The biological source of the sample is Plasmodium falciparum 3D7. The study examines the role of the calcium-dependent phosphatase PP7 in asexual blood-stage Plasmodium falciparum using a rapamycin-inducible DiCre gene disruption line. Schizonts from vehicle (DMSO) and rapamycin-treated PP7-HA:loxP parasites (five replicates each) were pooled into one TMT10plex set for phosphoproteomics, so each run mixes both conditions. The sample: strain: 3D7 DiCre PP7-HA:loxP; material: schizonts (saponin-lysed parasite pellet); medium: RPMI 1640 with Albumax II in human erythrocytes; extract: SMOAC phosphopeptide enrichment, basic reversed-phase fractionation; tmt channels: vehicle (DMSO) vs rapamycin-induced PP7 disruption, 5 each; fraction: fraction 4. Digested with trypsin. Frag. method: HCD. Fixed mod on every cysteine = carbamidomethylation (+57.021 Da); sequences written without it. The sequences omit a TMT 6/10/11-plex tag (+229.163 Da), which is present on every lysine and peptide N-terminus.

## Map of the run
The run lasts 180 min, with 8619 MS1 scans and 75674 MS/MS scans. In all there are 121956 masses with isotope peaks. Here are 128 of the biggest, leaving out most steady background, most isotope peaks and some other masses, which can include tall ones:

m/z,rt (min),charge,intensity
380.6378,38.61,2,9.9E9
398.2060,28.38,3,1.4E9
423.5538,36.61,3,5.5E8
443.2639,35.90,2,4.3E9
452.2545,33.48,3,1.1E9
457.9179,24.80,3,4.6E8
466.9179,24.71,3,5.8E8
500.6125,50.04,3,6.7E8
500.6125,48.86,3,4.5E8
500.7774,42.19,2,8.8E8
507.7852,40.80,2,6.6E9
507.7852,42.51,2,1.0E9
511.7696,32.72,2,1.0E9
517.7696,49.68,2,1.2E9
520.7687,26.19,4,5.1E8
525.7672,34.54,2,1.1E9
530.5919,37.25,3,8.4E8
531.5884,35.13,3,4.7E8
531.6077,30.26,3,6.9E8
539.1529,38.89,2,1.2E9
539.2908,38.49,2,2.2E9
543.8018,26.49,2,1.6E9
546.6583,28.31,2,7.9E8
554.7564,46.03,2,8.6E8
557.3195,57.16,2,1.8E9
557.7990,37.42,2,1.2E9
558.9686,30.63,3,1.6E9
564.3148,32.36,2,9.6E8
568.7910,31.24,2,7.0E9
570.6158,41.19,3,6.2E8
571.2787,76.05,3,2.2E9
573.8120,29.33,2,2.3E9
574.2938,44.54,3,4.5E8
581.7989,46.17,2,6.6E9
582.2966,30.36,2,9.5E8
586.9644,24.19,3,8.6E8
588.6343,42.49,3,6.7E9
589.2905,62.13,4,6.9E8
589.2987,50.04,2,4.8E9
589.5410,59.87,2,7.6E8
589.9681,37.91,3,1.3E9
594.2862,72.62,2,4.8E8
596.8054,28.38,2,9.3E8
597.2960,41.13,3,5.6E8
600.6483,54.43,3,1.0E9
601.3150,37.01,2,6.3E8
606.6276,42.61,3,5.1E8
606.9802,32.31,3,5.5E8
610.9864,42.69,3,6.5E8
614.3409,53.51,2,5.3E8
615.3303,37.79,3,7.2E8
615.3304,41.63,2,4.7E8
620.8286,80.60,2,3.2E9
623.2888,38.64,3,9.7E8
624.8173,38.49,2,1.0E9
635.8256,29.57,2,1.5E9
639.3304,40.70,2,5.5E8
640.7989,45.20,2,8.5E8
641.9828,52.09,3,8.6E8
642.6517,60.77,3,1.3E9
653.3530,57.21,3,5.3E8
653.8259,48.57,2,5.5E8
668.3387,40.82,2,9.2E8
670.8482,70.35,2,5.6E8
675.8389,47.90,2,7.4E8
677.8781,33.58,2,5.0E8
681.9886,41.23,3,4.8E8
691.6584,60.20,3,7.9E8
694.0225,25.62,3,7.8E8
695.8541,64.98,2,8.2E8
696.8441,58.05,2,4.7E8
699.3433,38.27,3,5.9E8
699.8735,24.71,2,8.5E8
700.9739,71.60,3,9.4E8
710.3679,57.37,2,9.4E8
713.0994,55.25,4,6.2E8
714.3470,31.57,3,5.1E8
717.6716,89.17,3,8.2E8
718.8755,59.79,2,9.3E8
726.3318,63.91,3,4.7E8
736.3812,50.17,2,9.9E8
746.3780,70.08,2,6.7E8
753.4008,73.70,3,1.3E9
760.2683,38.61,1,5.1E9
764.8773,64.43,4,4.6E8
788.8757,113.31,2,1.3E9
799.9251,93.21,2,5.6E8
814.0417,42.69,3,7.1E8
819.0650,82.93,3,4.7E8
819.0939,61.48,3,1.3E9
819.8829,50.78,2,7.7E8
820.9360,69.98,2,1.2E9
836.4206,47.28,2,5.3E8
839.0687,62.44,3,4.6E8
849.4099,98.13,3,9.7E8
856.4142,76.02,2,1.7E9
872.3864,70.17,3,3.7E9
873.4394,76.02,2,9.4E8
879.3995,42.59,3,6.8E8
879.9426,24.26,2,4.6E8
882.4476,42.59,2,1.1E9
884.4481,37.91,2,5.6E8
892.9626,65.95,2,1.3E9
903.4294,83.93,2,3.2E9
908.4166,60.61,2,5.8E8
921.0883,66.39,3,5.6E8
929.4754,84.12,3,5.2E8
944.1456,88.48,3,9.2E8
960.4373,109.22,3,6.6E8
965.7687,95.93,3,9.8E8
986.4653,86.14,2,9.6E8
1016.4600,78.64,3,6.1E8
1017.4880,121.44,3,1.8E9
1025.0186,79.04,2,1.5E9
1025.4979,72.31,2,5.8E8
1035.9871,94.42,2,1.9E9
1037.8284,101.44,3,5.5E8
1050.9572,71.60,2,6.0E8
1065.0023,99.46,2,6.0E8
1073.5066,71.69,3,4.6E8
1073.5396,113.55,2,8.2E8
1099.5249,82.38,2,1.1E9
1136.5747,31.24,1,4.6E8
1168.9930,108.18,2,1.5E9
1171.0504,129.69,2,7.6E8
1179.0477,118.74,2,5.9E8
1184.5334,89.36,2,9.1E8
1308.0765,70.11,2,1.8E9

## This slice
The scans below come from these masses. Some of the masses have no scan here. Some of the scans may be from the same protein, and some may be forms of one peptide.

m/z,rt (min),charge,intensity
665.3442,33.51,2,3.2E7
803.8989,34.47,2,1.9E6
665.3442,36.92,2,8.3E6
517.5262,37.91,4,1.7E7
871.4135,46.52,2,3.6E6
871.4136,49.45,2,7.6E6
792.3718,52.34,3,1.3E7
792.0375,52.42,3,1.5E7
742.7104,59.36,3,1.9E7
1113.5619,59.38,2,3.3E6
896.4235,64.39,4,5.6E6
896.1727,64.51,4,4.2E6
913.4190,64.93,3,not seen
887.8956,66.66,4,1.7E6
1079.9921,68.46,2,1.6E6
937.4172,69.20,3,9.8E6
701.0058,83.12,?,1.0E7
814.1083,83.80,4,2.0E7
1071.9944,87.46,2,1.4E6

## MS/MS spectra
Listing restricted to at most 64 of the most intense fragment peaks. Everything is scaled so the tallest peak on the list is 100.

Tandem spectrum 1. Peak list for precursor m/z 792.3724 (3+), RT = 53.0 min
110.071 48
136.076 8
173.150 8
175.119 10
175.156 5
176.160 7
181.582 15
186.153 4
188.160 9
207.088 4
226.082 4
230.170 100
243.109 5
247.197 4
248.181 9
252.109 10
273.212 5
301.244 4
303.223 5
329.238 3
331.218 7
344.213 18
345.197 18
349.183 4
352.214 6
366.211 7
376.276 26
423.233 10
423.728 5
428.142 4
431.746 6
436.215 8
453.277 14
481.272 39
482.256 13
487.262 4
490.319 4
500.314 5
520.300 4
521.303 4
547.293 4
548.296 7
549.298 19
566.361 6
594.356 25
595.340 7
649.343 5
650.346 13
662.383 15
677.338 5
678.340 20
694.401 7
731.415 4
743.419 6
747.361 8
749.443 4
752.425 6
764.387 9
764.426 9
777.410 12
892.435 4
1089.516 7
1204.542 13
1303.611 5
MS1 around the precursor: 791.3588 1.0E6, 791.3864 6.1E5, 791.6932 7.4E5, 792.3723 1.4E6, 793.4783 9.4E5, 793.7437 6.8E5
Annotated peaks:
- y1+ +R, 175.119
- y3+ +SS, 349.183
- y4+ +S, 436.215
- y5+ +L, 549.298
- y6+ +L, 662.383
- y7+ +D, 777.410
- y8+ +D, 892.435
- b1+ +N, 344.213
- b2+ +H, 481.272
- b3+ +I, 594.356
- b4+ +H, 731.415
- b4++, 366.211
- b5++ +N, 423.233
- b6++ +Q, 487.262
- y10-H3PO4+, 1089.516
- y11-H3PO4+, 1204.542
- y12-H3PO4+, 1303.611
- a2+, 453.277
- a3+, 566.361
- imm(H), 110.071
- intact tag, 230.170
Peptide: NHIHNQVDS(ph)QDDLLSSSR isolated at M+1, 99%

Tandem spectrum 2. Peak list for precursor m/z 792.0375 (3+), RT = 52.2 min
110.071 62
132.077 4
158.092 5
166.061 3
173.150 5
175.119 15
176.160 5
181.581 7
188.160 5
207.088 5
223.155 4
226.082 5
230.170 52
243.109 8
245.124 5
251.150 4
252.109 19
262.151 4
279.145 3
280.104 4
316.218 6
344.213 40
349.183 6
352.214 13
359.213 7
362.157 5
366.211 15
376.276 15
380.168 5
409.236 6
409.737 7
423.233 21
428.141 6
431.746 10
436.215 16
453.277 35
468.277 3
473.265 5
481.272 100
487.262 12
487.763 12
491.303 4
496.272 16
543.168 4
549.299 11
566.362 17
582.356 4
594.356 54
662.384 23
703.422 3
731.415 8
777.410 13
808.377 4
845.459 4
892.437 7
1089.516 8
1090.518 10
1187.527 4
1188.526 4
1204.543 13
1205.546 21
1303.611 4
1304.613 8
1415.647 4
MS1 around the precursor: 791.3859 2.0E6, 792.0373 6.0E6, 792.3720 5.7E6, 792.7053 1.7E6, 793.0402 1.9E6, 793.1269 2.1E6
Annotated peaks:
- y1+ +R, 175.119
- y2+ +S, 262.151
- y3+ +S, 349.183
- y4+ +S, 436.215
- y5+ +L, 549.299
- y6+ +L, 662.384
- y7+ +D, 777.410
- y8+ +D, 892.437
- b1+ +N, 344.213
- b2+ +H, 481.272
- b3+ +I, 594.356
- b4+ +H, 731.415
- b4++, 366.211
- b5+ +N, 845.459
- b5++, 423.233
- b6++ +Q, 487.262
- y1-NH3+, 158.092
- y2-NH3+, 245.124
- y10-H3PO4+, 1089.516
- y11-H3PO4+, 1204.543
- y12-H3PO4+, 1303.611
- a1+, 316.218
- a2+, 453.277
- a3+, 566.362
- a4+, 703.422
- int HI-CO, 223.155
- int NQ, 243.109
- int HI, 251.150
- int HN, 252.109
- int HNQ, 380.168
- imm(H), 110.071
- intact tag, 230.170
- b6++ M+1, 487.763
- y10-H3PO4+ M+1, 1090.518
Peptide: NHIHNQVDS(ph)QDDLLSSSR, 99%

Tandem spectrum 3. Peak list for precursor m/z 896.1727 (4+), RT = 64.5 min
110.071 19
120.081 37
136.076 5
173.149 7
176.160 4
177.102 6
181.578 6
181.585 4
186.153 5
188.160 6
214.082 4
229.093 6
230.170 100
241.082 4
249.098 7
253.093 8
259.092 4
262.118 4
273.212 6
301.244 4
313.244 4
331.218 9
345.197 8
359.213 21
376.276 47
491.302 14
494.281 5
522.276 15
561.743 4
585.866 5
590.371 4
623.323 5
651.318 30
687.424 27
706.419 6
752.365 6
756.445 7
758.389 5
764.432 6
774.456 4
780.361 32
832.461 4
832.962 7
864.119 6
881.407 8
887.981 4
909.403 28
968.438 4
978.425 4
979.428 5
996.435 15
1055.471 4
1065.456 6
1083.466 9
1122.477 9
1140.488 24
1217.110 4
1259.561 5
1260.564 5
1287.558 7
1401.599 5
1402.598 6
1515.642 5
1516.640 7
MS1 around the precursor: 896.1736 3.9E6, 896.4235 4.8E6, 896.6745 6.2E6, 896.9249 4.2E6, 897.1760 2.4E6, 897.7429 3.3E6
Annotated peaks:
- y1+ +K, 376.276
- y2+ +D, 491.302
- y3+ +V, 590.371
- y4+ +P, 687.424
- b1+ +E, 359.213
- b2+ +Y, 522.276
- b3+ +E, 651.318
- b4+ +E, 780.361
- b5+ +E, 909.403
- b6+ +S, 996.435
- b7+ +S, 1083.466
- b8+ +G, 1140.488
- b9+ +F, 1287.558
- b10+ +N, 1401.599
- b11+ +N, 1515.642
- y5-H3PO4+, 756.445
- b6-H2O+, 978.425
- b7-H2O+, 1065.456
- b8-H2O+, 1122.477
- a1+, 331.218
- a2+, 494.281
- a3+, 623.323
- a4+, 752.365
- a5+, 881.407
- a6+, 968.438
- a7+, 1055.471
- a9+, 1259.561
- int NN, 229.093
- int EE-H2O, 241.082
- int HD, 253.093
- int EE, 259.092
- int FN, 262.118
- imm(H), 110.071
- imm(F), 120.081
- imm(Y), 136.076
- intact tag, 230.170
- b6-H2O+ M+1, 979.428
- a9+ M+1, 1260.564
- b10+ M+1, 1402.598
- b11+ M+1, 1516.640
Peptide: EYEEESSGFNNIQHDNTM(ox)KS(ph)PVDK, 65% / EYEEESSGFNNIQHDNT(ph)M(ox)KSPVDK, 35%

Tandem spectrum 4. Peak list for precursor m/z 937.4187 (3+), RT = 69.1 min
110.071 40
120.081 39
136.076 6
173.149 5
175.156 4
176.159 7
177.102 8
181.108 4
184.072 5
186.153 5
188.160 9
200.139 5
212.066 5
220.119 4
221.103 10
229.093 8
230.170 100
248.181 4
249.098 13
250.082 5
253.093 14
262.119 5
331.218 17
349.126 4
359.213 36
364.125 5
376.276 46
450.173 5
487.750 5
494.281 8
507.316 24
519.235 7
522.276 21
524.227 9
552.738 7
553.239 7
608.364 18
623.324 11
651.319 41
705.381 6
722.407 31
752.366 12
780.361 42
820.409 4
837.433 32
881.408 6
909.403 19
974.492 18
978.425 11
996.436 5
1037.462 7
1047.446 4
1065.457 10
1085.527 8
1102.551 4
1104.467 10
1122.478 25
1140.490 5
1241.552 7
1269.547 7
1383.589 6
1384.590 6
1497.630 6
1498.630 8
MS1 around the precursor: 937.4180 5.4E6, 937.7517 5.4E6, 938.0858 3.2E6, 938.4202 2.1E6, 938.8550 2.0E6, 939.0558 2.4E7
Annotated peaks:
- y1+ +K, 376.276
- y2+ +M, 507.316
- y3+ +T, 608.364
- y4+ +N, 722.407
- y5+ +D, 837.433
- y6+ +H, 974.492
- y6++, 487.750
- y7+ +Q, 1102.551
- b1+ +E, 359.213
- b2+ +Y, 522.276
- b3+ +E, 651.319
- b4+ +E, 780.361
- b5+ +E, 909.403
- b6+ +S, 996.436
- y4-NH3+, 705.381
- y5-NH3+, 820.409
- y7-NH3+, 1085.527
- b6-H2O+, 978.425
- b7-H3PO4+, 1065.457
- b8-H3PO4+, 1122.478
- b9-H3PO4+, 1269.547
- b10-H3PO4+, 1383.589
- b11-H3PO4+, 1497.630
- a1+, 331.218
- a2+, 494.281
- a3+, 623.324
- a4+, 752.366
- a5+, 881.408
- int NN, 229.093
- int HD, 253.093
- int FN, 262.119
- imm(H), 110.071
- imm(F), 120.081
- imm(Y), 136.076
- intact tag, 230.170
- b10-H3PO4+ M+1, 1384.590
- b11-H3PO4+ M+1, 1498.630
Peptide: EYEEESS(ph)GFNNIQHDNTMK, 95% / EYEEES(ph)SGFNNIQHDNTMK, 5%

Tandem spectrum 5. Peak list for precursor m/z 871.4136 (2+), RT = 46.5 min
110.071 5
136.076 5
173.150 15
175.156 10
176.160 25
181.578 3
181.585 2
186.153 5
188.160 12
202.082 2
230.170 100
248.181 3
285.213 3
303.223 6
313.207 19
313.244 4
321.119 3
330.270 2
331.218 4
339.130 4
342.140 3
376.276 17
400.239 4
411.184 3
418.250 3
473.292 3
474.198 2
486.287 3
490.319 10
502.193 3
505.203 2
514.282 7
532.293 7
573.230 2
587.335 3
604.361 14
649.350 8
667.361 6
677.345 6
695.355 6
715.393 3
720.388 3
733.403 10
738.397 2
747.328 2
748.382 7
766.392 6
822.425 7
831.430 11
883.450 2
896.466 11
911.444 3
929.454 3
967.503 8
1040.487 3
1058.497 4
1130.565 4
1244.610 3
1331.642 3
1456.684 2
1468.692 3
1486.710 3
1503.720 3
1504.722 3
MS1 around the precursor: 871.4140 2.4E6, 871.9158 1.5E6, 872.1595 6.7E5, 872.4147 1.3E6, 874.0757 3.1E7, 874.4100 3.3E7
Annotated peaks:
- y1+ +K, 376.276
- y2+ +N, 490.319
- y3+ +N, 604.361
- y4+ +E, 733.403
- y5+ +Y, 896.466
- y6+ +A, 967.503
- y7+ +Y, 1130.565
- y8+ +N, 1244.610
- y9+ +S, 1331.642
- b1+ +T(ph), 411.184
- y2-NH3+, 473.292
- y3-NH3+, 587.335
- y4-H2O+, 715.393
- b2-H3PO4+, 400.239
- b3-H3PO4+, 514.282
- b4-H3PO4+, 677.345
- b5-H3PO4+, 748.382
- b6-H3PO4+, 911.444
- b7-H3PO4+, 1040.487
- parent-H3PO4++, 822.425
- imm(Y), 136.076
- intact tag, 230.170
Peptide: T(ph)SNYAYENNK, 90% / TS(ph)NYAYENNK, 5%

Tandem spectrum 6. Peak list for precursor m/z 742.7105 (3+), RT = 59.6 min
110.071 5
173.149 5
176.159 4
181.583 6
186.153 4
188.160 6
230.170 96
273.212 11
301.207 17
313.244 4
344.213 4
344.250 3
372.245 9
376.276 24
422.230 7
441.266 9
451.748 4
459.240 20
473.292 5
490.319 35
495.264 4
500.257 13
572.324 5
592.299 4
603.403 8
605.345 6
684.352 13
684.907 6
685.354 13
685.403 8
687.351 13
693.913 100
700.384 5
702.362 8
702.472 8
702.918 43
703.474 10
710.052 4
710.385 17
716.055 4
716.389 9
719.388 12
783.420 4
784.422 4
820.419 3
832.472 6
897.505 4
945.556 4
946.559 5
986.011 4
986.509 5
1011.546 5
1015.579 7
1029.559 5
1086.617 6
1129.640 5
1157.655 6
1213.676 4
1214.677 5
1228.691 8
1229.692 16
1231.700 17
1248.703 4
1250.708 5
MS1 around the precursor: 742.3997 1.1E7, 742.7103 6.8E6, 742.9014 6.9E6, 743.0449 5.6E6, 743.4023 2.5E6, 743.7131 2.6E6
Annotated peaks:
- y1+ +K, 376.276
- y2+ +N, 490.319
- y3+ +D, 605.345
- y4+ +N, 719.388
- y5+ +I, 832.472
- y6+ +L, 945.556
- y8+ +PS, 1129.640
- b1+ +N, 344.213
- b2+ +D, 459.240
- b3+ +I, 572.324
- b4+ +D, 687.351
- b5++ +R, 422.230
- y2-NH3+, 473.292
- y4-NH3+, 702.362
- b7-H3PO4++, 500.257
- b9-H3PO4++, 592.299
- parent-H3PO4+++, 710.052
- intact tag, 230.170
- y6+ M+1, 946.559
Peptide: NDIDRSS(ph)PSLINDNK, 85% / NDIDRS(ph)SPSLINDNK, 15%

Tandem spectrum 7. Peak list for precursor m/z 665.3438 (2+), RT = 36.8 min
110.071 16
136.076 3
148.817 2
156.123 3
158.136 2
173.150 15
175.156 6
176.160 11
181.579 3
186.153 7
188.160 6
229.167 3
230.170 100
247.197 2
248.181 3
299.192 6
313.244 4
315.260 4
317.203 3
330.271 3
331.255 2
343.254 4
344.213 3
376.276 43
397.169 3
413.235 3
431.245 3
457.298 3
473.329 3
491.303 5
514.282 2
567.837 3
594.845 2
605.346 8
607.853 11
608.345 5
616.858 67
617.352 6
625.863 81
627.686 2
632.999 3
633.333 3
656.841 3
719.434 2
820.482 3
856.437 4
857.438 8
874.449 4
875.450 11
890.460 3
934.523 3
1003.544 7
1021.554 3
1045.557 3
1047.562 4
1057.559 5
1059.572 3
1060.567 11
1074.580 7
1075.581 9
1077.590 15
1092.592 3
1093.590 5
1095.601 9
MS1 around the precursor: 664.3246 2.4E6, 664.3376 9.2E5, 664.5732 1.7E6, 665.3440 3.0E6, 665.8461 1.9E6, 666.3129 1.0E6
Annotated peaks:
- y1+ +K, 376.276
- y2+ +D, 491.303
- y3+ +N, 605.346
- b1+ +S, 317.203
- b2+ +N, 431.245
- b2-H2O+, 413.235
- b3-H3PO4+, 514.282
- b6-H3PO4+, 856.437
- intact tag, 230.170
Peptide: SNT(ph)INDK, 80% / S(ph)NTINDK, 10%

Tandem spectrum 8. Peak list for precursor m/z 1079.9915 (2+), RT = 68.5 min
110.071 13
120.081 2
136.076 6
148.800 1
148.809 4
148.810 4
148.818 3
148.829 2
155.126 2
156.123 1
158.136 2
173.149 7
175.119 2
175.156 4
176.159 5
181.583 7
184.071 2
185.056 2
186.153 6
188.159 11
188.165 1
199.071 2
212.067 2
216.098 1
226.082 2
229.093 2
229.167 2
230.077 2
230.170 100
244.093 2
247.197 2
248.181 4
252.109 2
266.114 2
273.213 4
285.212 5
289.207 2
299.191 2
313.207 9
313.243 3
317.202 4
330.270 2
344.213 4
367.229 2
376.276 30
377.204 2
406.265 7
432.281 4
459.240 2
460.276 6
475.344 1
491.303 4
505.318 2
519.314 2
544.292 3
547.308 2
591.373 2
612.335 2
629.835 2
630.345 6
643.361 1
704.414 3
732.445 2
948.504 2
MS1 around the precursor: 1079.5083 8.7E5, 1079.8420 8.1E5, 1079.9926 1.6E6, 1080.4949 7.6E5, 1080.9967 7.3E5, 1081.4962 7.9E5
Annotated peaks:
- y1+ +K, 376.276
- y2+ +D, 491.303
- y4+ +NV, 704.414
- b1+ +M(ox), 377.204
- b2-CH4SO+, 460.276
- b3-CH4SO+, 547.308
- imm(F), 120.081
- imm(Y), 136.076
- intact tag, 230.170
Peptide: M(ox)FSTY(ph)EQNENVDK, 70% / M(ox)FS(ph)TYEQNENVDK, 10% / M(ox)FST(ph)YEQNENVDK, 10%

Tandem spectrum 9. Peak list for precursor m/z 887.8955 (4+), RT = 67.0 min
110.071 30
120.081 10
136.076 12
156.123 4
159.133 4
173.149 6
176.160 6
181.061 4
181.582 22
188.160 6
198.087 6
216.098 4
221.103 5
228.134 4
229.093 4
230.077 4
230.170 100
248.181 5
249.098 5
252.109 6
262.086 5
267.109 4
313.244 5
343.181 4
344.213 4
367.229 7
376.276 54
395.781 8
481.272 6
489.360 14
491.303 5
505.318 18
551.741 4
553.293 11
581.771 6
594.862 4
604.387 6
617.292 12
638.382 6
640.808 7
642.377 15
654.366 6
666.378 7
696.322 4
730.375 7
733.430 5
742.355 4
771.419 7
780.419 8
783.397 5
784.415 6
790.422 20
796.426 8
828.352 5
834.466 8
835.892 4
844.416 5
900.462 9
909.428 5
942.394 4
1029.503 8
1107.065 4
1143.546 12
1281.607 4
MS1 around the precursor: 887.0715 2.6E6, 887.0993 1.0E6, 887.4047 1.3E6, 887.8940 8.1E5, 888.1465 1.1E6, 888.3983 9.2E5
Annotated peaks:
- y1+ +K, 376.276
- y2+ +E, 505.318
- y3+ +H, 642.377
- y4+ +E, 771.419
- y5+ +E, 900.462
- y6+ +E, 1029.503
- y7+ +N, 1143.546
- y8++ +H, 640.808
- b5+, 828.352
- b6+ +N, 942.394
- y9-NH3++, 696.322
- b4-H3PO4+, 617.292
- b5-H3PO4+, 730.375
- b6-H3PO4+, 844.416
- imm(H), 110.071
- imm(F), 120.081
- intact tag, 230.170
Peptide: M(ox)GS(ph)NLNTSNNM(ox)NIFFNQHNEEEHEK, 90%

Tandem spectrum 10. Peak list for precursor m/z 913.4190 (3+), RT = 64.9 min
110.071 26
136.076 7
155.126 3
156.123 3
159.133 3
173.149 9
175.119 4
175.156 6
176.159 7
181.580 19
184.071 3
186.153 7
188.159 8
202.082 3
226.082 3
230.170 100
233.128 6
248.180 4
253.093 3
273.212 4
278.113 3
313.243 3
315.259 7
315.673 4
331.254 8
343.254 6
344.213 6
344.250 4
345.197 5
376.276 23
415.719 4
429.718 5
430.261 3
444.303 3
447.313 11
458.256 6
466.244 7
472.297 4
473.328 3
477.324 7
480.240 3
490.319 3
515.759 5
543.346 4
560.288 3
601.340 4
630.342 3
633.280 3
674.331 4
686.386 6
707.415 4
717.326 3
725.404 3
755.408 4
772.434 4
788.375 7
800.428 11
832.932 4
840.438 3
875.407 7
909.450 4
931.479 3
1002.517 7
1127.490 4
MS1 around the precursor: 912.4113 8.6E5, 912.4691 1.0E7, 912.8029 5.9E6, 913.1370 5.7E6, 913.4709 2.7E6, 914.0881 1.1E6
Annotated peaks:
- y1+ +K, 376.276
- y2+ +T, 477.324
- y4+ +TE, 707.415
- b1+ +D, 345.197
- b3+ +TN, 560.288
- b4+ +N, 674.331
- b5+ +N, 788.375
- b6+ +S, 875.407
- imm(H), 110.071
- imm(Y), 136.076
- intact tag, 230.170
Peptide: DTNNNSSSNHLNY(ph)NFTETK, 35% / DTNNNSSS(ph)NHLNYNFTETK, 25% / DTNNNSS(ph)SNHLNYNFTETK, 25%

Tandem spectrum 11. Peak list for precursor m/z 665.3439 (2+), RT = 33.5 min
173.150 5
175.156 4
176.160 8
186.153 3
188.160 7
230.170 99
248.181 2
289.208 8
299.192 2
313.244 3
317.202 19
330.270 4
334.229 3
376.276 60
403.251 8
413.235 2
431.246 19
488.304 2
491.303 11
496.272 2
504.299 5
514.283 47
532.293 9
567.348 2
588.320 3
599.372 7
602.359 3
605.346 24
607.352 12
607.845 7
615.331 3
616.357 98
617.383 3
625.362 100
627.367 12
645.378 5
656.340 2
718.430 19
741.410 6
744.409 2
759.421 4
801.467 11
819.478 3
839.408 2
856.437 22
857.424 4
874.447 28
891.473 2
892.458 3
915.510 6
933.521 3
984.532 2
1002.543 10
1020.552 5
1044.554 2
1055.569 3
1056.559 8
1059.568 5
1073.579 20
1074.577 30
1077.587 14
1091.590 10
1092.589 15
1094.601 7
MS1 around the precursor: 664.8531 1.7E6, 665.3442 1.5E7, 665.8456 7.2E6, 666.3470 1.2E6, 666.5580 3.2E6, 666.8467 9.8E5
Annotated peaks:
- y1+ +K, 376.276
- y2+ +D, 491.303
- y3+ +N, 605.346
- y4+ +I, 718.430
- b1+ +S, 317.202
- b2+ +N, 431.246
- y3-NH3+, 588.320
- y5-H3PO4+, 801.467
- y6-H3PO4+, 915.510
- b2-H2O+, 413.235
- b3-H3PO4+, 514.283
- b4-H3PO4+, 627.367
- b5-H3PO4+, 741.410
- b6-H3PO4+, 856.437
- a1+, 289.208
- a2+, 403.251
- parent-H3PO4++, 616.357
- parent-H2O++, 656.340
- intact tag, 230.170
Peptide: SNT(ph)INDK, 99%

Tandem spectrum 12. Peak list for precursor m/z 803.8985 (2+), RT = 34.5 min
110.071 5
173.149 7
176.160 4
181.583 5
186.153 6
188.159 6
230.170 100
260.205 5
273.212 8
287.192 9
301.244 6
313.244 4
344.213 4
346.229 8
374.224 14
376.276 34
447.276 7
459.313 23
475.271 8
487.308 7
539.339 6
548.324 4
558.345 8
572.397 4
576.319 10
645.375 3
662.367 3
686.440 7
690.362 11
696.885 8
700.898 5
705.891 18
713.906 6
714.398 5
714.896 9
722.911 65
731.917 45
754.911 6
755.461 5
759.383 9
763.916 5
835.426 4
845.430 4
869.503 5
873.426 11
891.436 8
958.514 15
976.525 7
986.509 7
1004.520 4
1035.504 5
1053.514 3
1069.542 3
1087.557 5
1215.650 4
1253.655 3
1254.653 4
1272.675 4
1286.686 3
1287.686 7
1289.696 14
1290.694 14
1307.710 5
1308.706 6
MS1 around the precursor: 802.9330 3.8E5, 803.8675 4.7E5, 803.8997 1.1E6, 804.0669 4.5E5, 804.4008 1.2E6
Annotated peaks:
- y1+ +K, 376.276
- b1+ +G, 287.192
- b2+ +S, 374.224
- b3+ +T, 475.271
- b4+ +T, 576.319
- b5+ +N, 690.362
- y2-CH4SO+, 459.313
- y3-CH4SO+, 572.397
- y4-CH4SO+, 686.440
- b6-H3PO4+, 759.383
- b7-H3PO4+, 873.426
- b8-H3PO4+, 986.509
- a2+, 346.229
- a3+, 447.276
- a4+, 548.324
- a5+, 662.367
- parent-H3PO4++, 754.911
- intact tag, 230.170
Peptide: GSTTNS(ph)NIM(ox)K, 99%

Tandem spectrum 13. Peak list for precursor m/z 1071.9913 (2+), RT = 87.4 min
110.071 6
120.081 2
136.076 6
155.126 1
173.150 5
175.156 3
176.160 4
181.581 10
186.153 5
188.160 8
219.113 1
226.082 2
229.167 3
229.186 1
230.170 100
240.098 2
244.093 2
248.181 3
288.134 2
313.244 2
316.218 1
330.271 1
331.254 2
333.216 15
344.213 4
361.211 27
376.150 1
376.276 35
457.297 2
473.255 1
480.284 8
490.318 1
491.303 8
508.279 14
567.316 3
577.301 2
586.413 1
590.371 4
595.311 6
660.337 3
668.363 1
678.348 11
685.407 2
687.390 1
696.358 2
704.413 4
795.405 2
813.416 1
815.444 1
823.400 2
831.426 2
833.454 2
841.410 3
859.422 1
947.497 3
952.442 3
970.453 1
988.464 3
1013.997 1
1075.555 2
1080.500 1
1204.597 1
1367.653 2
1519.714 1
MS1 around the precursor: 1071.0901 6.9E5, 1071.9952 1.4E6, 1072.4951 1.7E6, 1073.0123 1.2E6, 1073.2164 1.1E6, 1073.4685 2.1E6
Annotated peaks:
- y1+ +K, 376.276
- y2+ +D, 491.303
- y3+ +V, 590.371
- y4+ +N, 704.413
- y5+ +E, 833.454
- y6+ +N, 947.497
- y7+ +Q, 1075.555
- y8+ +E, 1204.597
- y9+ +Y, 1367.653
- b1+ +M, 361.211
- b2+ +F, 508.279
- b3+ +S, 595.311
- y4-NH3+, 687.390
- y5-H2O+, 815.444
- b3-H2O+, 577.301
- b4-H3PO4+, 678.348
- b5-H3PO4+, 841.410
- b6-H3PO4+, 970.453
- a1+, 333.216
- a2+, 480.284
- a3+, 567.316
- int NE-H2O, 226.082
- int NE, 244.093
- imm(F), 120.081
- imm(Y), 136.076
- intact tag, 230.170
Peptide: MFST(ph)YEQNENVDK, 95%

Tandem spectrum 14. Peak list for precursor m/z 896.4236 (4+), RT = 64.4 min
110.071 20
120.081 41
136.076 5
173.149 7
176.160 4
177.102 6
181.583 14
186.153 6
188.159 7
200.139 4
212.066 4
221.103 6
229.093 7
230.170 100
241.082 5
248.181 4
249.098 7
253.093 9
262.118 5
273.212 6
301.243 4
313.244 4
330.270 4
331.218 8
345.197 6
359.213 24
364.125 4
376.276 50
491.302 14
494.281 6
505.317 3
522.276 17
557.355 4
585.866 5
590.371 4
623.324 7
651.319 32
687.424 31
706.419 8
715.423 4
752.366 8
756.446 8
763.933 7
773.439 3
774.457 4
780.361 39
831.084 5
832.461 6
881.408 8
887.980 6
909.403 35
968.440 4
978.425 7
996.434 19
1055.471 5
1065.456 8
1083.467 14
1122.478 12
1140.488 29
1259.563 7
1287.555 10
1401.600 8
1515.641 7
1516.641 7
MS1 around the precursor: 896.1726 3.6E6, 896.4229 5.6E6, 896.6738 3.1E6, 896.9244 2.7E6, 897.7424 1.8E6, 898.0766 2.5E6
Annotated peaks:
- y1+ +K, 376.276
- y2+ +D, 491.302
- y3+ +V, 590.371
- y4+ +P, 687.424
- b1+ +E, 359.213
- b2+ +Y, 522.276
- b3+ +E, 651.319
- b4+ +E, 780.361
- b5+ +E, 909.403
- b6+ +S, 996.434
- b7+ +S, 1083.467
- b8+ +G, 1140.488
- b9+ +F, 1287.555
- b10+ +N, 1401.600
- b11+ +N, 1515.641
- y5-H3PO4+, 756.446
- y6-H3PO4++, 557.355
- b6-H2O+, 978.425
- b7-H2O+, 1065.456
- b8-H2O+, 1122.478
- a1+, 331.218
- a2+, 494.281
- a3+, 623.324
- a4+, 752.366
- a5+, 881.408
- a6+, 968.440
- a7+, 1055.471
- a9+, 1259.563
- int NN, 229.093
- int HD, 253.093
- int FN, 262.118
- int S(ph)PV, 364.125
- imm(H), 110.071
- imm(F), 120.081
- imm(Y), 136.076
- intact tag, 230.170
- b11+ M+1, 1516.641
Peptide: EYEEESSGFNNIQHDNTM(ox)KS(ph)PVDK isolated at M+1, 95% / EYEEESSGFNNIQHDNT(ph)M(ox)KSPVDK isolated at M+1, 5%

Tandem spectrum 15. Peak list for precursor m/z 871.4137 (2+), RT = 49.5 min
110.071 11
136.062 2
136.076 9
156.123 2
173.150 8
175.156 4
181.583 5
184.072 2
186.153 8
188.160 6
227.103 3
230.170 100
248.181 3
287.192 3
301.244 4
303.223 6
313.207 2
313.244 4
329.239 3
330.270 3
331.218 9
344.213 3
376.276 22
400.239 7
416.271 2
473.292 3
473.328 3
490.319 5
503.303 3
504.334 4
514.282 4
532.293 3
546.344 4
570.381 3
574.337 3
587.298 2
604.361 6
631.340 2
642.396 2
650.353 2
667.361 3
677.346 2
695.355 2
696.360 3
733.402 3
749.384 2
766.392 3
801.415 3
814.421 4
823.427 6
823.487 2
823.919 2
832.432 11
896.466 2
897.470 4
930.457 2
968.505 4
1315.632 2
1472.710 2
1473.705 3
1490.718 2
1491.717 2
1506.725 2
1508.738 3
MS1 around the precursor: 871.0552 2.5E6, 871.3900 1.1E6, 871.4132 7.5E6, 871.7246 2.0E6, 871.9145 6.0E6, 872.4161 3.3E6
Same precursor as scan 5, but 3 min later. A modification may sit on another residue here, which would move the fragments between the two sites. Recurring here: scan 5's y1+, y2+, y3+ and y4+.
Annotated peaks:
- y1+ +K, 376.276
- y2+ +N, 490.319
- y3+ +N, 604.361
- y4+ +E, 733.402
- b1+ +T, 331.218
- b3+ +SN, 532.293
- b4+ +Y, 695.355
- b5+ +A, 766.392
- y2-NH3+, 473.292
- b2-H2O+, 400.239
- b3-H2O+, 514.282
- b4-H2O+, 677.346
- a1+, 303.223
- a4+, 667.361
- imm(Y), 136.076
- intact tag, 230.170
Peptide: TSNYAY(ph)ENNK, 95%

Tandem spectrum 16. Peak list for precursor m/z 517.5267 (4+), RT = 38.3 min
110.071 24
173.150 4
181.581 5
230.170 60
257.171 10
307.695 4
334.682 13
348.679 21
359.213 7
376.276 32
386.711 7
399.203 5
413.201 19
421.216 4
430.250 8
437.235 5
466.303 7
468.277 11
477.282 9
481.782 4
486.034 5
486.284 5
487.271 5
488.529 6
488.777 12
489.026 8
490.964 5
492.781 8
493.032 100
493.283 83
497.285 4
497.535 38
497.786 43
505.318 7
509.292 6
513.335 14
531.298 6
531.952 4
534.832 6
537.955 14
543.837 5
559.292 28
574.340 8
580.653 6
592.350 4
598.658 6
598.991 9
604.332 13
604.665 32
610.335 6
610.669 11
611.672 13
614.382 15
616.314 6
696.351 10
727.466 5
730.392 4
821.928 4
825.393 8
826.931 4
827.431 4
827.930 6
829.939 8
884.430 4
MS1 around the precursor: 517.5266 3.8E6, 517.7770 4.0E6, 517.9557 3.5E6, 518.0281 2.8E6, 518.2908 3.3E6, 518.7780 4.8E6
Annotated peaks:
- y1+ +K, 376.276
- y2+ +E, 505.318
- b1+ +E, 359.213
- b2+ +Q, 487.271
- b3+ +E, 616.314
- b4++ +R, 386.711
- y3-H3PO4+, 574.340
- y4-H3PO4++, 466.303
- y5-H3PO4++, 534.832
- b5-NH3+, 884.430
- parent-H3PO4++++, 493.032
- imm(H), 110.071
- intact tag, 230.170
- parent-H3PO4++++ M+1, 493.283
Peptide: EQEREHKS(ph)EK, 99%

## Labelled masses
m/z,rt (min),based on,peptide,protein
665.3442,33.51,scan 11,SNT(ph)INDK,J domain-containing protein (Q8IHU4)
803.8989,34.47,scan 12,GSTTNS(ph)NIM(ox)K,J domain-containing protein (Q8IHU4)
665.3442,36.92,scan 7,SNT(ph)INDK (site uncertain),J domain-containing protein (Q8IHU4)
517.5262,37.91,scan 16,EQEREHKS(ph)EK,J domain-containing protein (Q8IHU4)
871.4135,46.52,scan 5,T(ph)SNYAYENNK (site uncertain),J domain-containing protein (Q8IHU4)
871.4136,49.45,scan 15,TSNYAY(ph)ENNK,J domain-containing protein (Q8IHU4)
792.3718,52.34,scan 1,NHIHNQVDS(ph)QDDLLSSSR isolated at M+1,J domain-containing protein (Q8IHU4)
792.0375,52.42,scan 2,NHIHNQVDS(ph)QDDLLSSSR,J domain-containing protein (Q8IHU4)
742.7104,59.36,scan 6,NDIDRSS(ph)PSLINDNK (site uncertain),J domain-containing protein (Q8IHU4)
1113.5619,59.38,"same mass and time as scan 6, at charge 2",NDIDRSS(ph)PSLINDNK (site uncertain),J domain-containing protein (Q8IHU4)
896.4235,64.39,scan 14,EYEEESSGFNNIQHDNTM(ox)KS(ph)PVDK isolated at M+1 (site uncertain),J domain-containing protein (Q8IHU4)
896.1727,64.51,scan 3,EYEEESSGFNNIQHDNTM(ox)KS(ph)PVDK (site uncertain),J domain-containing protein (Q8IHU4)
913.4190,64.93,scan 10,DTNNNSSSNHLNY(ph)NFTETK (site uncertain),J domain-containing protein (Q8IHU4)
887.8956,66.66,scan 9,M(ox)GS(ph)NLNTSNNM(ox)NIFFNQHNEEEHEK,J domain-containing protein (Q8IHU4)
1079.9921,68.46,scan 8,M(ox)FSTY(ph)EQNENVDK (site uncertain),J domain-containing protein (Q8IHU4)
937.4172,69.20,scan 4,EYEEESS(ph)GFNNIQHDNTMK (site uncertain),J domain-containing protein (Q8IHU4)
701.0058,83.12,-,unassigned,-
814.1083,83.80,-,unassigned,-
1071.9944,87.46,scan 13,MFST(ph)YEQNENVDK,J domain-containing protein (Q8IHU4)

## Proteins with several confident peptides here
- Scans 1, 2, 3, 4, 5, 6, 7, 8, 9, 10, 11, 12, 13, 14, 15 and 16: 11 peptides of J domain-containing protein (PF3D7_1142100, Q8IHU4). These scans cover residues 1898-1921, 2016-2060, 2109-2115, 2350-2367, 2397-2415, 2465-2479, 2604-2613 and 2675-2687 of its 2738 residues.